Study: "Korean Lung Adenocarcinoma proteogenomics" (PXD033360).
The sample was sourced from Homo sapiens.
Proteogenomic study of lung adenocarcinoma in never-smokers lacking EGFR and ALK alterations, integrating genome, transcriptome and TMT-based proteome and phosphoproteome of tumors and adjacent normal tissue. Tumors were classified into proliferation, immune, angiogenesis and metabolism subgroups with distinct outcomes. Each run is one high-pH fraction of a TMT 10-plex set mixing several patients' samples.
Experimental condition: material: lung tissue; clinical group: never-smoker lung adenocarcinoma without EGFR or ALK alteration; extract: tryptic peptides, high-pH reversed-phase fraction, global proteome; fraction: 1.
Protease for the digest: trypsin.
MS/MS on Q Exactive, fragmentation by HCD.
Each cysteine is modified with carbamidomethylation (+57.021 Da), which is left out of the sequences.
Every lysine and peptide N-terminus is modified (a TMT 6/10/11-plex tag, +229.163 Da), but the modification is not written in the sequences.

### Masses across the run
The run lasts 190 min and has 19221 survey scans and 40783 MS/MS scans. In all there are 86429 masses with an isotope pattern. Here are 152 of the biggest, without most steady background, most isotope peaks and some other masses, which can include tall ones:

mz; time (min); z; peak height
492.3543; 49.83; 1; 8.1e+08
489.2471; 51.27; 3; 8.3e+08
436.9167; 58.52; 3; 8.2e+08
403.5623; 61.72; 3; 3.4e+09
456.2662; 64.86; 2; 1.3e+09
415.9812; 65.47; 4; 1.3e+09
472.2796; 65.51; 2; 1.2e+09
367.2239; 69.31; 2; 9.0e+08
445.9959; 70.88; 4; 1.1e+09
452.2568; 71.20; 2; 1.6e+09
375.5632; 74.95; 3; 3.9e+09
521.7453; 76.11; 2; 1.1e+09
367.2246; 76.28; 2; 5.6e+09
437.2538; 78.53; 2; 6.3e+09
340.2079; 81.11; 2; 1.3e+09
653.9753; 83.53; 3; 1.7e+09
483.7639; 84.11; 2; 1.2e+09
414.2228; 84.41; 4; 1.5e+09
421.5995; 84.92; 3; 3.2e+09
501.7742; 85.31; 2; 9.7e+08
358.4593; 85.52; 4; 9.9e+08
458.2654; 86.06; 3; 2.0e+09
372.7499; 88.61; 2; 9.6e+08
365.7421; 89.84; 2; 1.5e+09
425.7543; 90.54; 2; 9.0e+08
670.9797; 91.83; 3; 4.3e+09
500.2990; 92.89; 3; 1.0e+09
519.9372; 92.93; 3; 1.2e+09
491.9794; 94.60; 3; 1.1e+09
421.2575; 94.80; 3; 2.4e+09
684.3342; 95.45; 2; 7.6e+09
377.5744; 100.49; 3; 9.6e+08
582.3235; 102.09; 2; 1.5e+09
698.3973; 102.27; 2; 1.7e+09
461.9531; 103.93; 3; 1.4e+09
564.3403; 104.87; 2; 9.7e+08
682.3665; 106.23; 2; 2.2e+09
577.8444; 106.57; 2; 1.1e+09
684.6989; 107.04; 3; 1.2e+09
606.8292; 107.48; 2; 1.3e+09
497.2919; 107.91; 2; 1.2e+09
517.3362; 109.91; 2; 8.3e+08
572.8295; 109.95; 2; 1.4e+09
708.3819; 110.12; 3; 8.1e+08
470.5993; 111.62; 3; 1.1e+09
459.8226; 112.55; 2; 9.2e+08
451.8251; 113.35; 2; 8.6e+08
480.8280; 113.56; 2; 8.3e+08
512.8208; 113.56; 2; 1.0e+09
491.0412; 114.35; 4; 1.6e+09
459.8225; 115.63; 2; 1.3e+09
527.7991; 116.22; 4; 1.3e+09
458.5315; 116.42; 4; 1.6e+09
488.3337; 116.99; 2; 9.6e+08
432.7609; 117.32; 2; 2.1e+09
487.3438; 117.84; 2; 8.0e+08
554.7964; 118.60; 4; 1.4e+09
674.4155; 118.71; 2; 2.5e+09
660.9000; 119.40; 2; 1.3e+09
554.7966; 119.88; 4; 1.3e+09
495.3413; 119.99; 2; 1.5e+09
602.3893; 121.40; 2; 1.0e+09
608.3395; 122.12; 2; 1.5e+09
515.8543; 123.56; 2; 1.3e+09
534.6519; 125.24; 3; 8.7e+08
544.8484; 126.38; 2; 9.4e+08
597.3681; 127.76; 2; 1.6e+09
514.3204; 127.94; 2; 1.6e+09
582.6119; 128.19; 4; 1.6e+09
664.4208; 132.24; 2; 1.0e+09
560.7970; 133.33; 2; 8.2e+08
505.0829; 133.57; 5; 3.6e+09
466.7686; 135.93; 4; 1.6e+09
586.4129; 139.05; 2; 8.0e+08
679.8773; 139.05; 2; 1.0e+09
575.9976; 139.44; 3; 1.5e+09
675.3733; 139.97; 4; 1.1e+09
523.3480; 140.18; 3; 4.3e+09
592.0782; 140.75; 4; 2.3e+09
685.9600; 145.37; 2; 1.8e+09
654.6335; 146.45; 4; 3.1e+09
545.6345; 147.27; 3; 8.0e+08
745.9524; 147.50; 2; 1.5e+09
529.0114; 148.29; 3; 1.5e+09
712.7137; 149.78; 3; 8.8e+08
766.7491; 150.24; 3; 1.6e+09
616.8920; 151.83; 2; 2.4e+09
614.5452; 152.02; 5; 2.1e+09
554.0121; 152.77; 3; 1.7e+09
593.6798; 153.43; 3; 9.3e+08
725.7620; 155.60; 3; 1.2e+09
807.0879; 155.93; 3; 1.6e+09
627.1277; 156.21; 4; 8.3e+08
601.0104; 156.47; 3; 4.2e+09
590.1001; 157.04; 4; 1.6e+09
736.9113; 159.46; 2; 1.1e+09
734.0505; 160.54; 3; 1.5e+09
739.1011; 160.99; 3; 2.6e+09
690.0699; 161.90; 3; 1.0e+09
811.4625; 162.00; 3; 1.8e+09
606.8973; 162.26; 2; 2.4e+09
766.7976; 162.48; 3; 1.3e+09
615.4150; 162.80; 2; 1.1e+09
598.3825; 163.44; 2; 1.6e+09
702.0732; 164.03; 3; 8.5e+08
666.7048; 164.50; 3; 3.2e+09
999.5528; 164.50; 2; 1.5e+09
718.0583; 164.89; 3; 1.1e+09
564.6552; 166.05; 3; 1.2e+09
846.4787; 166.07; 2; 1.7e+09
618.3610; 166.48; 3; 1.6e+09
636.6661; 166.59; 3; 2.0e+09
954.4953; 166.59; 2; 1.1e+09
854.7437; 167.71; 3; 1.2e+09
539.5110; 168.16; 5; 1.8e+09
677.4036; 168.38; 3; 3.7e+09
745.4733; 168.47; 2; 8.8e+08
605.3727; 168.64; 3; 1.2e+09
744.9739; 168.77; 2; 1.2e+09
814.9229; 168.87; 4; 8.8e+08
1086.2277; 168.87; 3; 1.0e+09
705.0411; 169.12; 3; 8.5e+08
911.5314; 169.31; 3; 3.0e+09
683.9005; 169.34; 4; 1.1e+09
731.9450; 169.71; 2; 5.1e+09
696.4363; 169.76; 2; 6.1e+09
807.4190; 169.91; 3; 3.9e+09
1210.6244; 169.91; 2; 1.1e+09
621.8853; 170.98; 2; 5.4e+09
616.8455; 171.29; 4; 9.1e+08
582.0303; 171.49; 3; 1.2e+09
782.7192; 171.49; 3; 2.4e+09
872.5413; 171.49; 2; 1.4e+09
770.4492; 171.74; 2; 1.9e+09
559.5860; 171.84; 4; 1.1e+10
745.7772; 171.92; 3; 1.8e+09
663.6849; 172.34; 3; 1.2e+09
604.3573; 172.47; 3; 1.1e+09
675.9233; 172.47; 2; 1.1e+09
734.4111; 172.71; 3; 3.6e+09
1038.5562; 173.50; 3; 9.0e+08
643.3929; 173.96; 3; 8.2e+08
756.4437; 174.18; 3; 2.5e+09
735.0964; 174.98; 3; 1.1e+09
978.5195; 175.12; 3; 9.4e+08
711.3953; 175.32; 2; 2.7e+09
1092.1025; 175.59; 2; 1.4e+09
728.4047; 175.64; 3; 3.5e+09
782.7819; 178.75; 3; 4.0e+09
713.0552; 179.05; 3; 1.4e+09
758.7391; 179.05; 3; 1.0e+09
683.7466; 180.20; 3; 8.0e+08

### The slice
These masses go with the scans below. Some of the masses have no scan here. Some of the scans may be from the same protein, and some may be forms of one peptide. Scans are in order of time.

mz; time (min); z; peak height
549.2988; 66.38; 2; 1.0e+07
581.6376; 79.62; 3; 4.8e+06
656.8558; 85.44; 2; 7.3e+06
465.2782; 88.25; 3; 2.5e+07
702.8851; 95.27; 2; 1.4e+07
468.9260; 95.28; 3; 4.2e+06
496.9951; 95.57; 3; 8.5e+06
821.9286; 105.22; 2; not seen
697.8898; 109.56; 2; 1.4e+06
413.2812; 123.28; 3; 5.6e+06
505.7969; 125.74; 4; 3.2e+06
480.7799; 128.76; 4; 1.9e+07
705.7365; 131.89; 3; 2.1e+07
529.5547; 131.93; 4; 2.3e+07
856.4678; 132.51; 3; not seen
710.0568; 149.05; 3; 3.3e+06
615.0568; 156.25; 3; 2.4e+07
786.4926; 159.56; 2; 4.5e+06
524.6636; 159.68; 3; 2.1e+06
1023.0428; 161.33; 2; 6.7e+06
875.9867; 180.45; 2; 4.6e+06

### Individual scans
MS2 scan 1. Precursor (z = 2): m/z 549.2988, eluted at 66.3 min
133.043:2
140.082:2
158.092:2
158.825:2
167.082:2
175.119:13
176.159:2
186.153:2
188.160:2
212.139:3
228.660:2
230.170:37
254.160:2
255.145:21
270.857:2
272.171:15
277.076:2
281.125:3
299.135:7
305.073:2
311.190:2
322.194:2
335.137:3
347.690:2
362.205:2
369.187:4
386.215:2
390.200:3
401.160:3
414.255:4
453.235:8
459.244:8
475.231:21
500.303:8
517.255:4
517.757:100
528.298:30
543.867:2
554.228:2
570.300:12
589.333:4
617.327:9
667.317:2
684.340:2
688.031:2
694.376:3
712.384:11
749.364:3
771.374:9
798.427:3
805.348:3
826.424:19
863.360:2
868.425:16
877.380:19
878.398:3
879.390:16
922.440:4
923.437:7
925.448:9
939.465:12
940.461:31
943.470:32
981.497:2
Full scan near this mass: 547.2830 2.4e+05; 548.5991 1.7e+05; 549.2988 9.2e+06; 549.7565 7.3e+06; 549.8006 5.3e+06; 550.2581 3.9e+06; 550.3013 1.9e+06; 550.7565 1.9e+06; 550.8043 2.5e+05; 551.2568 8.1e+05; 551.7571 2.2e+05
Likeliest peptide: PSNPSNPR
Estimated probability: 0.99
Identified fragments: y(1)-NH3 at 158.092, y(1) at 175.119, cleaved tag at 230.170, y(2)-H2O at 254.160, y(2)-NH3 at 255.145, y(2) at 272.171, SNP-H2O internal at 281.125, SNP internal at 299.135, y(3)-NH3 at 369.187, y(3) at 386.215, b(2) at 414.255, a(3) at 500.303, b(3) at 528.298, y(5) at 570.300, y(6)-NH3 at 667.317, y(6) at 684.340, b(5)-H2O at 694.376, b(5) at 712.384, y(7) at 771.374, a(6) at 798.427, b(6) at 826.424

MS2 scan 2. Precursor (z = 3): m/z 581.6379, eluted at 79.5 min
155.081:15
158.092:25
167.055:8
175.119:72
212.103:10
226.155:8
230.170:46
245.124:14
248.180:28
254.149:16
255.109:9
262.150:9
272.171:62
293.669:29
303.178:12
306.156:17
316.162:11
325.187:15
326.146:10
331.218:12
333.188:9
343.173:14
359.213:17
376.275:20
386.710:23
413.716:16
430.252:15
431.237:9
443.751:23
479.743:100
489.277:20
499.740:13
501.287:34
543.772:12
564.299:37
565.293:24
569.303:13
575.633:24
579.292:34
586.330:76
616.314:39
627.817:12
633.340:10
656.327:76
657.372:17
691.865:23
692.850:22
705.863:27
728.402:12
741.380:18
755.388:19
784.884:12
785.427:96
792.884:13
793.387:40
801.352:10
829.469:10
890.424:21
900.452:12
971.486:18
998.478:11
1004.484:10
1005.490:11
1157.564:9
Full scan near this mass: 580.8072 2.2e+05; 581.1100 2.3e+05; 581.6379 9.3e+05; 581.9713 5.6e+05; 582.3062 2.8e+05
Likeliest peptide: EAADRADGAAPGVASR
Estimated probability: 0.99
Identified fragments: PG internal at 155.081, y(1)-NH3 at 158.092, y(1) at 175.119, cleaved tag at 230.170, y(2)-NH3 at 245.124, PGV internal at 254.149, y(2) at 262.150, y(6)^2 at 293.669, y(3)-NH3 at 316.162, APGV internal at 325.187, a(1) at 331.218, y(3) at 333.188, ADR internal at 343.173, b(1) at 359.213, b(5)^2 at 386.710, b(6)-NH3^2 at 413.716, b(2) at 430.252, b(7)^2 at 479.743, y(5) at 489.277, b(8)-NH3^2 at 499.740, b(3) at 501.287, b(9)^2 at 543.772, y(12)^2 at 564.299, y(6)-NH3 at 569.303, p-H2O^3 at 575.633, b(10)^2 at 579.292, y(6) at 586.330, b(4) at 616.314, b(11)^2 at 627.817, b(12)^2 at 656.327, y(7) at 657.372, y(15)^2 at 692.850, b(13)^2 at 705.863, y(8) at 728.402, b(14)^2 at 741.380, b(5)-NH3 at 755.388, y(9) at 785.427, y(10) at 900.452, y(11) at 971.486, b(8)-NH3 at 998.478, b(10) at 1157.564

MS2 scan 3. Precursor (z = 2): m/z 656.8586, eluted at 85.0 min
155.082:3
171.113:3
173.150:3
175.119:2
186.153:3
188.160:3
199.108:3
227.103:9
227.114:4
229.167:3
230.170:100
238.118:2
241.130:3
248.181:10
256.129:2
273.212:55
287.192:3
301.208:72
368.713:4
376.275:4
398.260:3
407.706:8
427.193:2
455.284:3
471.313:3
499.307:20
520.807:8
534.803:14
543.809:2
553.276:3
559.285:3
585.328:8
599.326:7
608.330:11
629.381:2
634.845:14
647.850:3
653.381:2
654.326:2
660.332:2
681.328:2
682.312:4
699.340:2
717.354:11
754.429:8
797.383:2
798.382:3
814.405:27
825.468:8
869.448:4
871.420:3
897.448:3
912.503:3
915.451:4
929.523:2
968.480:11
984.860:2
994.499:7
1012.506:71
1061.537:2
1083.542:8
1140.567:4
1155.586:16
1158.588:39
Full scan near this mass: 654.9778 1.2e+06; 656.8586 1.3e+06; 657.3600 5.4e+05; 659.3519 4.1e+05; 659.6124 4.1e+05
Likeliest peptide: APTPGTASREP
Estimated probability: 0.99
Identified fragments: PG internal at 155.082, PT-CO internal at 171.113, PT internal at 199.108, y(2)-H2O at 227.103, cleaved tag at 230.170, TPG-H2O internal at 238.118, TPG internal at 256.129, a(1) at 273.212, b(1) at 301.208, b(2) at 398.260, y(8)^2 at 407.706, a(3) at 471.313, b(3) at 499.307, b(9)^2 at 534.803, y(5) at 559.285, b(10)^2 at 599.326, p-H2O^2 at 647.850, b(5) at 653.381, y(6) at 660.332, y(7)-H2O at 699.340, y(7) at 717.354, b(6) at 754.429, y(8)-NH3 at 797.383, y(8) at 814.405, b(7) at 825.468, y(9)-H2O at 897.448, b(8) at 912.503, y(9) at 915.451, y(10)-H2O at 994.499, y(10) at 1012.506

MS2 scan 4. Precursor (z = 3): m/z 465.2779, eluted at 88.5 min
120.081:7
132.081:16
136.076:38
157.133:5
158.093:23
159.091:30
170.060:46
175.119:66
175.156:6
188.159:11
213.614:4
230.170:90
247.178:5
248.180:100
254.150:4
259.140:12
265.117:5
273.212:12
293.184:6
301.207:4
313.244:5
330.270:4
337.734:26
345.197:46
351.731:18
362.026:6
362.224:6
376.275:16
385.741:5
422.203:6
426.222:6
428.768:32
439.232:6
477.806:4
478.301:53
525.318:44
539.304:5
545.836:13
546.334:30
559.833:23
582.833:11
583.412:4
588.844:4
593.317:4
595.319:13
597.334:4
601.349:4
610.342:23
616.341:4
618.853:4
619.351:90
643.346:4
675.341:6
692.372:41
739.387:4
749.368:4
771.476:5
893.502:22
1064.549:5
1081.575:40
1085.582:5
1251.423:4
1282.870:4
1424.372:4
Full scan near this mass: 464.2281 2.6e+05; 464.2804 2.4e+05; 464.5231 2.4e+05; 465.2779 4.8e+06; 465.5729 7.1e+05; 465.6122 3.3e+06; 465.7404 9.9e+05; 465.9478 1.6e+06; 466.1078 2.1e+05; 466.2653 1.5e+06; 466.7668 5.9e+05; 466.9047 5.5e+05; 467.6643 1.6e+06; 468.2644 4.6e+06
Likeliest peptide: DKPGVYTR
Estimated probability: 0.99
Identified fragments: imm Y at 136.076, y(1)-NH3 at 158.093, y(1) at 175.119, cleaved tag at 230.170, PGV internal at 254.150, y(2)-NH3 at 259.140, b(1) at 345.197, b(2)^2 at 351.731, y(3)-NH3 at 422.203, b(4)^2 at 428.768, y(3) at 439.232, b(5)^2 at 478.301, y(7)^2 at 525.318, b(6)^2 at 559.833, y(5) at 595.319, b(7)-H2O^2 at 601.349, y(6)-NH3 at 675.341, y(6) at 692.372

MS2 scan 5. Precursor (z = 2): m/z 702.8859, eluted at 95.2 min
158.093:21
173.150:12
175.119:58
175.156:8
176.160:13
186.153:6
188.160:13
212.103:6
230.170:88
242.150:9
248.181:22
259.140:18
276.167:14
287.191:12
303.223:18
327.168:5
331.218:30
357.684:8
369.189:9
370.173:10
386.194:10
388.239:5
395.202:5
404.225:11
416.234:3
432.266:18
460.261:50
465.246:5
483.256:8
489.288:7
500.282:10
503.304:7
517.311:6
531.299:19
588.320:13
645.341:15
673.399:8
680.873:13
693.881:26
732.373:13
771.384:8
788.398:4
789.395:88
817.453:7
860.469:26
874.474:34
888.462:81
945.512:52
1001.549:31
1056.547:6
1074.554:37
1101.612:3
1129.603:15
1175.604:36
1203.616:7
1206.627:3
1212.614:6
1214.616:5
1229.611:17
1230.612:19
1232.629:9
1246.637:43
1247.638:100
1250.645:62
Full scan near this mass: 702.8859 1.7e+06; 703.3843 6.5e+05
Likeliest peptide: TEAGGSGVLQTR
Estimated probability: 0.99
Identified fragments: y(1)-NH3 at 158.093, y(1) at 175.119, cleaved tag at 230.170, LQ internal at 242.150, y(2)-NH3 at 259.140, y(2) at 276.167, a(1) at 303.223, b(1) at 331.218, y(3) at 404.225, a(2) at 432.266, b(2) at 460.261, y(4)-NH3 at 500.282, a(3) at 503.304, y(4) at 517.311, b(3) at 531.299, b(4) at 588.320, b(5) at 645.341, y(6) at 673.399, p-H2O^2 at 693.881, b(6) at 732.373, b(7)-H2O at 771.384, b(7) at 789.395, y(8) at 817.453, a(8) at 860.469, y(9) at 874.474, b(8) at 888.462, y(10) at 945.512, b(9) at 1001.549, y(11)-H2O at 1056.547, y(11) at 1074.554, a(10) at 1101.612, b(10) at 1129.603

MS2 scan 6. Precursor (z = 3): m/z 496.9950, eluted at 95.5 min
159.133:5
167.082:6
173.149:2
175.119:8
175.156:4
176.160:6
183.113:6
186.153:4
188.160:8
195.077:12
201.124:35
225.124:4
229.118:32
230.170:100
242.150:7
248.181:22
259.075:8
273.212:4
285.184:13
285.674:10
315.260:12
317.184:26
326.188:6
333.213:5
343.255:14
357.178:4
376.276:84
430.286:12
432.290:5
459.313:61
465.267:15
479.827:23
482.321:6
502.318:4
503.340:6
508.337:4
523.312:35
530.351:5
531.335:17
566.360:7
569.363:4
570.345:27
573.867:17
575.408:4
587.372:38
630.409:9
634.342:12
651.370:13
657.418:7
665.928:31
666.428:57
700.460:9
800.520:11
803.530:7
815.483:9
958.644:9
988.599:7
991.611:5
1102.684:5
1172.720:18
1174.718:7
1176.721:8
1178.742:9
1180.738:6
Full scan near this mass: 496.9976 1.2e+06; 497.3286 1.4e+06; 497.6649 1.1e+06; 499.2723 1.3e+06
Likeliest peptide: LSTPQKK
Estimated probability: 0.98
Identified fragments: cleaved tag at 230.170, a(1) at 315.260, b(1) at 343.255, y(1) at 376.276, b(2) at 430.286, y(4)^2 at 479.827, a(3) at 503.340, y(5)^2 at 530.351, b(3) at 531.335, y(6)^2 at 573.867, y(4) at 958.644

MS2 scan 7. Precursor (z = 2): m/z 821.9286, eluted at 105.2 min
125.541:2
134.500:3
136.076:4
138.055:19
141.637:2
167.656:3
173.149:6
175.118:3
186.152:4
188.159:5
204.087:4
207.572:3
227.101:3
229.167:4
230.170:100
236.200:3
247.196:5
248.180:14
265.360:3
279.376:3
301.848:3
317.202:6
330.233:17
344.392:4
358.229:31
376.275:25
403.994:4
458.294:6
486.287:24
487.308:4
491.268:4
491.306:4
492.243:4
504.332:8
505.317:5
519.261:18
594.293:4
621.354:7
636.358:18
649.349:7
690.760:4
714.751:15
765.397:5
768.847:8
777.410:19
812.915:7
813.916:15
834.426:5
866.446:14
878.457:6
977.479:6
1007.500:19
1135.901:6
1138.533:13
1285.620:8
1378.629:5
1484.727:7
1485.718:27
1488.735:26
Likeliest peptide: QQYQTEMEK
Estimated probability: 0.99
Identified fragments: imm Y at 136.076, cleaved tag at 230.170, a(1) at 330.233, b(1) at 358.229, y(1) at 376.275, a(2) at 458.294, b(2) at 486.287, y(2)-H2O at 487.308, y(2) at 505.317, a(3) at 621.354, y(3) at 636.358, b(3) at 649.349, y(4) at 765.397, b(4) at 777.410, p-H2O^2 at 812.915, y(5) at 866.446, b(5) at 878.457, y(6)-NH3 at 977.479, b(6) at 1007.500, b(7) at 1138.533, y(8) at 1285.620

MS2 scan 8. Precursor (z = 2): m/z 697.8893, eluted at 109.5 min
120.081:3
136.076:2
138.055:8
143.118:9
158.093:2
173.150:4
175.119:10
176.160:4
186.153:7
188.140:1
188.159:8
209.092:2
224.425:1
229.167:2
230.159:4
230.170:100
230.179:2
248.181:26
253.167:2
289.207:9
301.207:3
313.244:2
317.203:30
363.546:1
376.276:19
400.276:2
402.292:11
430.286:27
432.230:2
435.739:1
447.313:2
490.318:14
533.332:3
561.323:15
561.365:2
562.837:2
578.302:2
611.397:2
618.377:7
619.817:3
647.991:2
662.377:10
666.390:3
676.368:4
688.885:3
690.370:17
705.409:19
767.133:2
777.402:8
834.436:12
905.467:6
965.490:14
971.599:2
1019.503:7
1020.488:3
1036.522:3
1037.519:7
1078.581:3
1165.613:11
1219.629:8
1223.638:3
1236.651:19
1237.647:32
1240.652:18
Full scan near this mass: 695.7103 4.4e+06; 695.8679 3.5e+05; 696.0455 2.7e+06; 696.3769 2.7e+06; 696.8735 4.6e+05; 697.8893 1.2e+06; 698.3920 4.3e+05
Likeliest peptide: SLMESGANK
Estimated probability: 0.99
Identified fragments: cleaved tag at 230.170, a(1) at 289.207, b(1) at 317.203, y(1) at 376.276, a(2) at 402.292, b(2) at 430.286, y(2) at 490.318, a(3) at 533.332, b(3) at 561.323, y(4) at 618.377, a(4) at 662.377, p-H2O^2 at 688.885, b(4) at 690.370, y(5) at 705.409, b(5) at 777.402, b(7) at 905.467, y(7) at 965.490, b(8) at 1019.503, y(8) at 1078.581

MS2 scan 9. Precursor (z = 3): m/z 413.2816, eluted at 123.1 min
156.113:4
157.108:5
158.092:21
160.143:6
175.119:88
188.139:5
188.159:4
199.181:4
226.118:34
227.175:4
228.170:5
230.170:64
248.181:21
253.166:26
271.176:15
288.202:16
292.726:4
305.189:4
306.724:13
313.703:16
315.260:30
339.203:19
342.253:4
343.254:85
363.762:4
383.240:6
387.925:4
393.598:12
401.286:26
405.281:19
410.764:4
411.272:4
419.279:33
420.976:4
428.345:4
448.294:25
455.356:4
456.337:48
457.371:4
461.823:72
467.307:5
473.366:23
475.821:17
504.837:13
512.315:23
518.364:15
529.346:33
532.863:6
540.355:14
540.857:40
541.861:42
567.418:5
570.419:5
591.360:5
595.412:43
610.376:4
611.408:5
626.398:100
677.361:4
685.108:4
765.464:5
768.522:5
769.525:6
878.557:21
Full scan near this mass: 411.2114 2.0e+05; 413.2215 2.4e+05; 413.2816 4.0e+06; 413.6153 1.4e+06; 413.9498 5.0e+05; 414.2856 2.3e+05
Likeliest peptide: LLRPQILR
Estimated probability: 0.99
Identified fragments: y(1)-H2O at 157.108, y(1)-NH3 at 158.092, y(1) at 175.119, IL-CO internal at 199.181, PQ internal at 226.118, IL internal at 227.175, cleaved tag at 230.170, y(2)-NH3 at 271.176, y(2) at 288.202, y(5)-NH3^2 at 305.189, b(3)^2 at 306.724, y(5)^2 at 313.703, a(1) at 315.260, PQI internal at 339.203, b(1) at 343.254, y(6)-NH3^2 at 383.240, y(3) at 401.286, b(5)-NH3^2 at 410.764, b(5)^2 at 419.279, a(2) at 428.345, y(7)^2 at 448.294, b(2) at 456.337, b(6)-NH3^2 at 467.307, b(6)^2 at 475.821, y(4)-NH3 at 512.315, y(4) at 529.346, b(3)-NH3 at 595.412, y(5) at 626.398, y(7)-NH3 at 878.557

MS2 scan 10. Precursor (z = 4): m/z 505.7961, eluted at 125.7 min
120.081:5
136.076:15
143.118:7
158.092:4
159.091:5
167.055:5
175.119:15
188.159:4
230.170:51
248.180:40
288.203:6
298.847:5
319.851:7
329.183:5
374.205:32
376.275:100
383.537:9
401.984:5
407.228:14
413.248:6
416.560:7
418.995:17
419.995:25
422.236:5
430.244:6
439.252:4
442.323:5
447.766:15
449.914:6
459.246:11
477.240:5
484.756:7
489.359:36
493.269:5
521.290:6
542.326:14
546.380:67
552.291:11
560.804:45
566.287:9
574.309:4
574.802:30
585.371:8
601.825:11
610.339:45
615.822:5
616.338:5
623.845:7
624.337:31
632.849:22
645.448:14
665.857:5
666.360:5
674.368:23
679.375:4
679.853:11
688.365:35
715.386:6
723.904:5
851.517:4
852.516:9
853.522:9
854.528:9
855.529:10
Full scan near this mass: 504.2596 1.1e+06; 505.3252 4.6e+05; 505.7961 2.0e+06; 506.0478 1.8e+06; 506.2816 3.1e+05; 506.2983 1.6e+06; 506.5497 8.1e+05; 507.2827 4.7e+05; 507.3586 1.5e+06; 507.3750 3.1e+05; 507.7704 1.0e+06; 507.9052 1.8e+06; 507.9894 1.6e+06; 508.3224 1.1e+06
Likeliest peptide: RRPWCYVQVGLK
Estimated probability: 0.99
Identified fragments: imm Y at 136.076, imm W at 159.091, cleaved tag at 230.170, b(5)^3 at 329.183, y(1) at 376.275, b(6)^3 at 383.537, b(7)^3 at 416.560, b(8)^3 at 459.246, b(5)-NH3^2 at 484.756, y(2) at 489.359, b(5)^2 at 493.269, y(3) at 546.380, b(6)-NH3^2 at 566.287, b(6)^2 at 574.802, b(7)-NH3^2 at 615.822, b(7)^2 at 624.337, y(4) at 645.448, b(8)-NH3^2 at 679.853, b(8)^2 at 688.365

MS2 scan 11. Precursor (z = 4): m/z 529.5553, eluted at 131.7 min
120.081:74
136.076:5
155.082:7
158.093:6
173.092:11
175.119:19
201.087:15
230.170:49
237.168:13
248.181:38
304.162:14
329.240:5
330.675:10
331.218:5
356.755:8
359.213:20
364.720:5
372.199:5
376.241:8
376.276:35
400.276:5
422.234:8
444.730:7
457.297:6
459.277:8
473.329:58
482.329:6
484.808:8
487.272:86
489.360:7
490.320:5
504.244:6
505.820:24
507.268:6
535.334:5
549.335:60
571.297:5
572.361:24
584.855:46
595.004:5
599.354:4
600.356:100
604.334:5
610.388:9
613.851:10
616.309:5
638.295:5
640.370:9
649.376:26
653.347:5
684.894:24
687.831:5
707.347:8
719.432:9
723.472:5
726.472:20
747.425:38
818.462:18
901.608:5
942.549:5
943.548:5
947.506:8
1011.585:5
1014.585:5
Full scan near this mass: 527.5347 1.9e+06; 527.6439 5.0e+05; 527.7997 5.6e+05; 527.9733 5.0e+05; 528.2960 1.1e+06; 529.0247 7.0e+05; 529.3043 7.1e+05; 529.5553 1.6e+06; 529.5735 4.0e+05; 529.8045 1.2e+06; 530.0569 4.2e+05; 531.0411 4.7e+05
Likeliest peptide: EQLFAEASGARPGVPK
Estimated probability: 0.99
Identified fragments: imm F at 120.081, PG internal at 155.082, AE-CO internal at 173.092, AE internal at 201.087, cleaved tag at 230.170, y(2)^2 at 237.168, a(1) at 331.218, b(1) at 359.213, SGAR internal at 372.199, y(1) at 376.276, a(2) at 459.277, y(2) at 473.329, b(2) at 487.272, y(8)^2 at 505.820, y(9)^2 at 549.335, a(3) at 572.361, y(10)^2 at 584.855, b(3) at 600.356, y(11)-H2O^2 at 640.370, y(11)^2 at 649.376, y(12)^2 at 684.894, a(4) at 719.432, y(5) at 726.472, b(4) at 747.425, b(5) at 818.462, b(6) at 947.506

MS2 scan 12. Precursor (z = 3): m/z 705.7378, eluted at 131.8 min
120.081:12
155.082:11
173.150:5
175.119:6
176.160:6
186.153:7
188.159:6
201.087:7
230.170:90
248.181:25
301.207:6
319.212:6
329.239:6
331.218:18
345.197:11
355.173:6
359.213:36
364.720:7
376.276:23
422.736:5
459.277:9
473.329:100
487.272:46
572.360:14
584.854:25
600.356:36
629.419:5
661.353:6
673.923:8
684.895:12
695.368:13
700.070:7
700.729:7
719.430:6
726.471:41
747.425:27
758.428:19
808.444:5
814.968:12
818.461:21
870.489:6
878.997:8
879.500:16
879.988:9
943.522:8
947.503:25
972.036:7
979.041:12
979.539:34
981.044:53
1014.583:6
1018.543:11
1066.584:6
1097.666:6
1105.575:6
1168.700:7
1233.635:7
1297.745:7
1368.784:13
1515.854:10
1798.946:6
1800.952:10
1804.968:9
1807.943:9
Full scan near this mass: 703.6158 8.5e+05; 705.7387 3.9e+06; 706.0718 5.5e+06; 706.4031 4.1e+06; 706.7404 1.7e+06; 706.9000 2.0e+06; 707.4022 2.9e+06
The same neutral mass as scan 11, in a different charge state and at about the same time. Recurring here: that scan's b(4), b(5), b(6), y(1), y(2), y(5), y(10)^2 and y(12)^2.
Likeliest peptide: EQLFAEASGARPGVPK
Estimated probability: 0.99
Identified fragments: imm F at 120.081, PG internal at 155.082, AE internal at 201.087, cleaved tag at 230.170, a(1) at 331.218, b(1) at 359.213, y(1) at 376.276, a(2) at 459.277, y(2) at 473.329, b(2) at 487.272, a(3) at 572.360, y(10)^2 at 584.854, b(3) at 600.356, y(4) at 629.419, y(12)^2 at 684.895, b(11)^2 at 695.368, a(4) at 719.430, y(5) at 726.471, b(4) at 747.425, y(13)^2 at 758.428, y(14)^2 at 814.968, b(5) at 818.461, y(15)-NH3^2 at 870.489, y(15)^2 at 878.997, y(15)^2 isotope at 879.500, b(6) at 947.503, b(7) at 1018.543, y(9) at 1097.666, b(8) at 1105.575, y(10) at 1168.700, b(10) at 1233.635, y(11) at 1297.745, y(12) at 1368.784, y(13) at 1515.854

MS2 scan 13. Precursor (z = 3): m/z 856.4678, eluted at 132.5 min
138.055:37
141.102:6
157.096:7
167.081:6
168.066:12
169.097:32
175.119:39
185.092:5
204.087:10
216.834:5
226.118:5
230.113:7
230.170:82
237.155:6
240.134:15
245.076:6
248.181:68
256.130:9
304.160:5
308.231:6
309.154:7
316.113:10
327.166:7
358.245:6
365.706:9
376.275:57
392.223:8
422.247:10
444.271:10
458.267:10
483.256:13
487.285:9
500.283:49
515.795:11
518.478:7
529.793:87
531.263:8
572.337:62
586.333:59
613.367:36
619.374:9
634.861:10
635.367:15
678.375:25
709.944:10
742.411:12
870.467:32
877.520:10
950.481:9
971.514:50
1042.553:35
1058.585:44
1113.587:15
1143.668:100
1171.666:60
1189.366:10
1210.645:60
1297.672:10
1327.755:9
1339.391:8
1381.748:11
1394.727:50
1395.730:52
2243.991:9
Likeliest peptide: SRQELASGLPSPAATQELPVER picked at isotope +2
Estimated probability: 0.99
Identified fragments: PA-CO internal at 141.102, PS-CO internal at 157.096, PS-H2O internal at 167.081, PA internal at 169.097, y(1) at 175.119, PS internal at 185.092, TQ internal at 230.113, cleaved tag at 230.170, b(2)^2 at 237.155, PAA internal at 240.134, SPA internal at 256.130, y(2) at 304.160, SPAA internal at 327.166, b(4)^2 at 365.706, b(5)^2 at 422.247, y(4)-NH3 at 483.256, y(4) at 500.283, b(8)^2 at 529.793, b(9)^2 at 586.333, y(5) at 613.367, b(10)^2 at 634.861, b(10)^2 isotope at 635.367, b(11)^2 at 678.375, y(6) at 742.411, y(7) at 870.467, y(8) at 971.514, y(9) at 1042.553, b(8) at 1058.585, y(10) at 1113.587, a(9) at 1143.668, b(9) at 1171.666, y(11) at 1210.645, y(12) at 1297.672, y(13) at 1394.727, y(13) isotope at 1395.730

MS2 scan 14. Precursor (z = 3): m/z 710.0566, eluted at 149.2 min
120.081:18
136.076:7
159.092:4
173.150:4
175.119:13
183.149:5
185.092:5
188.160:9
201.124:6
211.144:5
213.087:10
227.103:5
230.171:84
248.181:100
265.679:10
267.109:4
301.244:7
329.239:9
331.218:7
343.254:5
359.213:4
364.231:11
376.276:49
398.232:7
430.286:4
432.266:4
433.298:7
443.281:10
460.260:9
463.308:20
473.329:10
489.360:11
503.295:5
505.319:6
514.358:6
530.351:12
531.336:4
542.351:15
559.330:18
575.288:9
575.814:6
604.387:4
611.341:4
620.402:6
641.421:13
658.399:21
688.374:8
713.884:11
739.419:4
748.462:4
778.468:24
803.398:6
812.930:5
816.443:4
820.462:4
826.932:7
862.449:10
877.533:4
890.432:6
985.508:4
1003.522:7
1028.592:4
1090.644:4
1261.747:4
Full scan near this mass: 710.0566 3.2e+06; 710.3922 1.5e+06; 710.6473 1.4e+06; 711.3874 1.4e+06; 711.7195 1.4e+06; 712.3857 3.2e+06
Likeliest peptide: no confident match

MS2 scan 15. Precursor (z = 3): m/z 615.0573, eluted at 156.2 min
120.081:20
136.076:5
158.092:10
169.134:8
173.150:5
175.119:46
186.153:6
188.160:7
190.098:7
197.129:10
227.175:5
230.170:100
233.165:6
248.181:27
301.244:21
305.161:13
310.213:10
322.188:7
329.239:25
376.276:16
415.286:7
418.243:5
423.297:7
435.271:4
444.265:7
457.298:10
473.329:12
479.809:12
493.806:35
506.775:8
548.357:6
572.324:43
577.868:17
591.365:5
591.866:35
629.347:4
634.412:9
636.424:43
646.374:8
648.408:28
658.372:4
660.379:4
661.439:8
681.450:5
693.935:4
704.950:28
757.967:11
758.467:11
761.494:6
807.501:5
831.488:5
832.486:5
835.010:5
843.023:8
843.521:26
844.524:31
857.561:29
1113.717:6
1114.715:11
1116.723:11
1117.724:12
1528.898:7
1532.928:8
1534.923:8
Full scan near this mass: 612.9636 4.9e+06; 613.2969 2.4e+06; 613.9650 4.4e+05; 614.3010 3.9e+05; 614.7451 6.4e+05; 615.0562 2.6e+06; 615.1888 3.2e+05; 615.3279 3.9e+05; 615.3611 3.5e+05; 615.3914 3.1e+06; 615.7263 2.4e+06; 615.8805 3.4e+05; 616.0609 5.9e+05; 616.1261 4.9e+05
Likeliest peptide: VQDGKPVILLFR
Estimated probability: 0.99
Identified fragments: imm F at 120.081, y(1)-NH3 at 158.092, PV-CO internal at 169.134, y(1) at 175.119, PV internal at 197.129, IL internal at 227.175, cleaved tag at 230.170, a(1) at 301.244, y(2)-NH3 at 305.161, PVI internal at 310.213, y(2) at 322.188, b(1) at 329.239, GK internal at 415.286, y(3)-NH3 at 418.243, PVIL internal at 423.297, y(3) at 435.271, b(2) at 457.298, b(5)^2 at 493.806, y(4) at 548.357, b(3) at 572.324, b(7)^2 at 591.866, b(4) at 629.347, y(9)^2 at 636.424, b(8)^2 at 648.408, QDGK internal at 658.372, y(5) at 661.439, y(10)^2 at 693.935, b(9)^2 at 704.950, y(11)^2 at 757.967, y(11)^2 isotope at 758.467, b(10)^2 at 761.494, y(7) at 857.561

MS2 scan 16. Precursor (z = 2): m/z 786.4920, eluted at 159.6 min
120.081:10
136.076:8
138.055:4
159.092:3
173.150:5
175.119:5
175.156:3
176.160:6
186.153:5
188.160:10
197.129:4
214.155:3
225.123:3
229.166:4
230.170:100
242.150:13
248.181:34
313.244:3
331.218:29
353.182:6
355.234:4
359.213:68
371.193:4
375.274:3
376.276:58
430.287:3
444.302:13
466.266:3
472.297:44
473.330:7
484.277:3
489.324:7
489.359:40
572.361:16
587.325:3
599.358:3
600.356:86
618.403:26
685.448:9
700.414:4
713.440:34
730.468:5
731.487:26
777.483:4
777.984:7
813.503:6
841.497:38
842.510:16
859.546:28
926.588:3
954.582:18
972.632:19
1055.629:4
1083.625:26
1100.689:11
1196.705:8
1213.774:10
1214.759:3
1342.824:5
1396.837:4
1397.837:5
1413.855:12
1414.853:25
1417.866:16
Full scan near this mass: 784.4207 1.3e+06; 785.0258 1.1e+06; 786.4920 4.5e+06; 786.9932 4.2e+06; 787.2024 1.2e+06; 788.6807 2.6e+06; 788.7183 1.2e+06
Likeliest peptide: ELQIQLELK
Estimated probability: 0.99
Identified fragments: LQ-CO internal at 214.155, cleaved tag at 230.170, LQ internal at 242.150, a(1) at 331.218, QLE-H2O internal at 353.182, LQI internal at 355.234, b(1) at 359.213, QLE internal at 371.193, y(1) at 376.276, a(2) at 444.302, b(2) at 472.297, IQLE internal at 484.277, y(2) at 489.359, a(3) at 572.361, b(3) at 600.356, y(3) at 618.403, a(4) at 685.448, b(4) at 713.440, y(4) at 731.487, p-H2O^2 at 777.483, p-NH3^2 at 777.984, a(5) at 813.503, b(5) at 841.497, y(5) at 859.546, a(6) at 926.588, b(6) at 954.582, y(6) at 972.632, a(7) at 1055.629, b(7) at 1083.625, y(7) at 1100.689, b(8) at 1196.705, y(8) at 1213.774

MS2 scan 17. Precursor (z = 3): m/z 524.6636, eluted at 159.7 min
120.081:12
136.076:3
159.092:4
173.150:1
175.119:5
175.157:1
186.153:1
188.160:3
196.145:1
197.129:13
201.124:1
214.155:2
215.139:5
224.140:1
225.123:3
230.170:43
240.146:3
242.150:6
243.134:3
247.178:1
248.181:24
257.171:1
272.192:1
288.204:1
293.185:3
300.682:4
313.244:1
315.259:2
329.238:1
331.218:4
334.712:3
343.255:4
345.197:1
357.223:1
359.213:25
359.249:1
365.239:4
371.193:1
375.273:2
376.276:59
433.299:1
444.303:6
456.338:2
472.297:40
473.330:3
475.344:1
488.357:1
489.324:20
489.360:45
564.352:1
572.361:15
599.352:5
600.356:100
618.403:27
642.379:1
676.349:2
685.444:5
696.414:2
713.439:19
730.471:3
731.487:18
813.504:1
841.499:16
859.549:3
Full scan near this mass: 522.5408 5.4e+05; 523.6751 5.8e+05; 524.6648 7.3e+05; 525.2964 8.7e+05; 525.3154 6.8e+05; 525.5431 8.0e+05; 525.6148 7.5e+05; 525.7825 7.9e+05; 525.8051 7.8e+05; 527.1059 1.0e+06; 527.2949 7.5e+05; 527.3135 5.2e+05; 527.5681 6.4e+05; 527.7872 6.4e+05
The same neutral mass as scan 16, in a different charge state and at about the same time. The peaks in common include scan 16's b(3), b(4), b(5), y(1), y(2), y(3), y(4) and y(5).
Likeliest peptide: ELQIQLELK
Estimated probability: 0.99
Identified fragments: LQ-CO internal at 214.155, LE-CO internal at 215.139, LE-H2O internal at 225.123, cleaved tag at 230.170, LQ internal at 242.150, LE internal at 243.134, a(1) at 331.218, b(1) at 359.213, y(1)-NH3 at 359.249, QLE internal at 371.193, y(1) at 376.276, a(2) at 444.303, b(2) at 472.297, y(2) at 489.360, a(3) at 572.361, b(3) at 600.356, y(3) at 618.403, a(4) at 685.444, b(4)-NH3 at 696.414, b(4) at 713.439, y(4) at 731.487, a(5) at 813.504, b(5) at 841.499, y(5) at 859.549

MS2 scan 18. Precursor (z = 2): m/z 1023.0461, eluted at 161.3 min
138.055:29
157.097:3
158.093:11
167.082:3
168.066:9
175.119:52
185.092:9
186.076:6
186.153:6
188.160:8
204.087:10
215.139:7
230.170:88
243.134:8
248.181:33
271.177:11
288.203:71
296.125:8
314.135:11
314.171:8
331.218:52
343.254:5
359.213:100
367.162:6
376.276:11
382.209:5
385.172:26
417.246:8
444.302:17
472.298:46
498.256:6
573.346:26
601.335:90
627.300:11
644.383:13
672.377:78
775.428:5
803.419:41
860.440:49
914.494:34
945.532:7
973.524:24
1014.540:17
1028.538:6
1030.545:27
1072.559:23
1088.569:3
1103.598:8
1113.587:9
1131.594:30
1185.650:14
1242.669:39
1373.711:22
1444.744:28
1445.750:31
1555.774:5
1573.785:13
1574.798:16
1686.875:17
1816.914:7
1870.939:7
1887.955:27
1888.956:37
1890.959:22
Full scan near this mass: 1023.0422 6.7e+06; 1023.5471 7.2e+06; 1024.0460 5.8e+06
Likeliest peptide: ELEAMGLGTPSEAIEIR
Estimated probability: 0.99
Identified fragments: PS-CO internal at 157.097, y(1)-NH3 at 158.093, PS-H2O internal at 167.082, y(1) at 175.119, PS internal at 185.092, LE-CO internal at 215.139, cleaved tag at 230.170, LE internal at 243.134, y(2)-NH3 at 271.177, y(2) at 288.203, PSE-H2O internal at 296.125, PSE internal at 314.135, LEA internal at 314.171, a(1) at 331.218, b(1) at 359.213, PSEA internal at 385.172, y(3) at 417.246, a(2) at 444.302, b(2) at 472.298, PSEAI internal at 498.256, a(3) at 573.346, b(3) at 601.335, PSEAIE internal at 627.300, a(4) at 644.383, b(4) at 672.377, a(5) at 775.428, b(5) at 803.419, b(6) at 860.440, y(8) at 914.494, a(7) at 945.532, b(7) at 973.524, p-NH3^2 at 1014.540, b(8) at 1030.545, y(10) at 1072.559, a(9) at 1103.598, b(9)-H2O at 1113.587, b(9) at 1131.594, y(11) at 1185.650, y(12) at 1242.669, y(13) at 1373.711, y(15)-H2O at 1555.774, y(15) at 1573.785, y(15) isotope at 1574.798, y(16) at 1686.875

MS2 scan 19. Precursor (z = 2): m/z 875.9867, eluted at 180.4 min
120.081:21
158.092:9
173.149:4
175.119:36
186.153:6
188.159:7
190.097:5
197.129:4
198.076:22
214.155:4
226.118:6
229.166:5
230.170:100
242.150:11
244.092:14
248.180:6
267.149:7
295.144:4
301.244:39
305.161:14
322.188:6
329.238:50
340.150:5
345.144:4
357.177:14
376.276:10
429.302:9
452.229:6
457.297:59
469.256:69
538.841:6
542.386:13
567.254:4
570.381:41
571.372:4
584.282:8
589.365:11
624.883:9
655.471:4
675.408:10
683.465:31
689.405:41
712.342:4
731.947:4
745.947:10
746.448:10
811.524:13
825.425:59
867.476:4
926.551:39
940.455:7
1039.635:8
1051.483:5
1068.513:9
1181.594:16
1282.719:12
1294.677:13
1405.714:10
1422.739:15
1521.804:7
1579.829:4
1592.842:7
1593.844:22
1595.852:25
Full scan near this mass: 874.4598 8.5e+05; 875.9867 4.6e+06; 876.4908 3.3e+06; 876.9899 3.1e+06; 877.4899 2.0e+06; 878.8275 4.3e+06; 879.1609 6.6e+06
Likeliest peptide: VQLLQDLQDFFR
Estimated probability: 0.99
Identified fragments: imm F at 120.081, y(1)-NH3 at 158.092, y(1) at 175.119, QL-CO internal at 214.155, cleaved tag at 230.170, QL internal at 242.150, QD internal at 244.092, FF-CO internal at 267.149, FF internal at 295.144, a(1) at 301.244, y(2)-NH3 at 305.161, y(2) at 322.188, b(1) at 329.238, LQD internal at 357.177, a(2) at 429.302, y(3)-NH3 at 452.229, b(2) at 457.297, y(3) at 469.256, a(3) at 542.386, y(4)-NH3 at 567.254, b(3) at 570.381, y(4) at 584.282, a(4) at 655.471, b(4) at 683.465, y(5) at 712.342, b(5) at 811.524, y(6) at 825.425, p-NH3^2 at 867.476, b(6) at 926.551, y(7) at 940.455, b(7) at 1039.635, y(8)-NH3 at 1051.483, y(8) at 1068.513, y(9) at 1181.594, b(9) at 1282.719, y(10) at 1294.677, y(11)-NH3 at 1405.714, y(11) at 1422.739

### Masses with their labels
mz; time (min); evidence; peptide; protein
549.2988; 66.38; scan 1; PSNPSNPR; PPID
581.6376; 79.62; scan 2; EAADRADGAAPGVASR; EHBP1L1
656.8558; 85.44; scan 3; APTPGTASREP; VWA1
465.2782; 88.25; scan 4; DKPGVYTR; PLAU (or a close relative)
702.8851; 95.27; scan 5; TEAGGSGVLQTR; EHBP1L1
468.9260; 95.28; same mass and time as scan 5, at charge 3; TEAGGSGVLQTR; EHBP1L1
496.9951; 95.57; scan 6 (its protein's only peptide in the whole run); LSTPQKK; PPP1R14B (or a close relative) (rests on one peptide)
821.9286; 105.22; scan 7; QQYQTEMEK; GOLGA4
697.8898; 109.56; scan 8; SLMESGANK; EHBP1L1
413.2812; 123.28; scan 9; LLRPQILR; VWA1
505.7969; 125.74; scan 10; RRPWCYVQVGLK; PLAU
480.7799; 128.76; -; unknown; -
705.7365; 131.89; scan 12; EQLFAEASGARPGVPK; VWA1
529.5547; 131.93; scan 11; EQLFAEASGARPGVPK; VWA1
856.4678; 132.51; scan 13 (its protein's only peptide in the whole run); SRQELASGLPSPAATQELPVER picked at isotope +2; TACC2 (rests on one peptide)
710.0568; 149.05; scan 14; unknown; -
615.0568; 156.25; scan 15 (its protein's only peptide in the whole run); VQDGKPVILLFR; AAAS (rests on one peptide)
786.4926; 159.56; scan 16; ELQIQLELK; GOLGA4
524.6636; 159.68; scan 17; ELQIQLELK; GOLGA4
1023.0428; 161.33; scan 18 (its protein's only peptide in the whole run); ELEAMGLGTPSEAIEIR; a variant or close relative of TACC2 (rests on one peptide)
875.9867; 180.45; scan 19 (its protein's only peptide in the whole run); VQLLQDLQDFFR; SRGAP2 (or a close relative) (rests on one peptide)

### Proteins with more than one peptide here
- Scans 2, 5 and 8: 3 peptides of EH domain-binding protein 1-like protein 1 (EHBP1L1, Q8N3D4). These scans cover residues 656-667, 1195-1210 and 1390-1398 of its 1523 residues.
- Scans 3, 9, 11 and 12: 3 peptides of von Willebrand factor A domain-containing protein 1 (VWA1, Q6PCB0). These scans cover residues 122-137, 291-298 and 435-445 of its 445 residues.
- Scans 4 and 10: 2 peptides of Urokinase-type plasminogen activator (PLAU, P00749). These scans cover residues 129-140 and 404-411 of its 431 residues. 1 of the peptides could also come from a close relative.
- Scans 7, 16 and 17: 2 peptides of Golgin subfamily A member 4 (GOLGA4, Q13439). These scans cover residues 636-644 and 1462-1470 of its 2230 residues.
- Scans 13 and 18: 2 peptides of Transforming acidic coiled-coil-containing protein 2 (TACC2, O95359) or of its close relatives.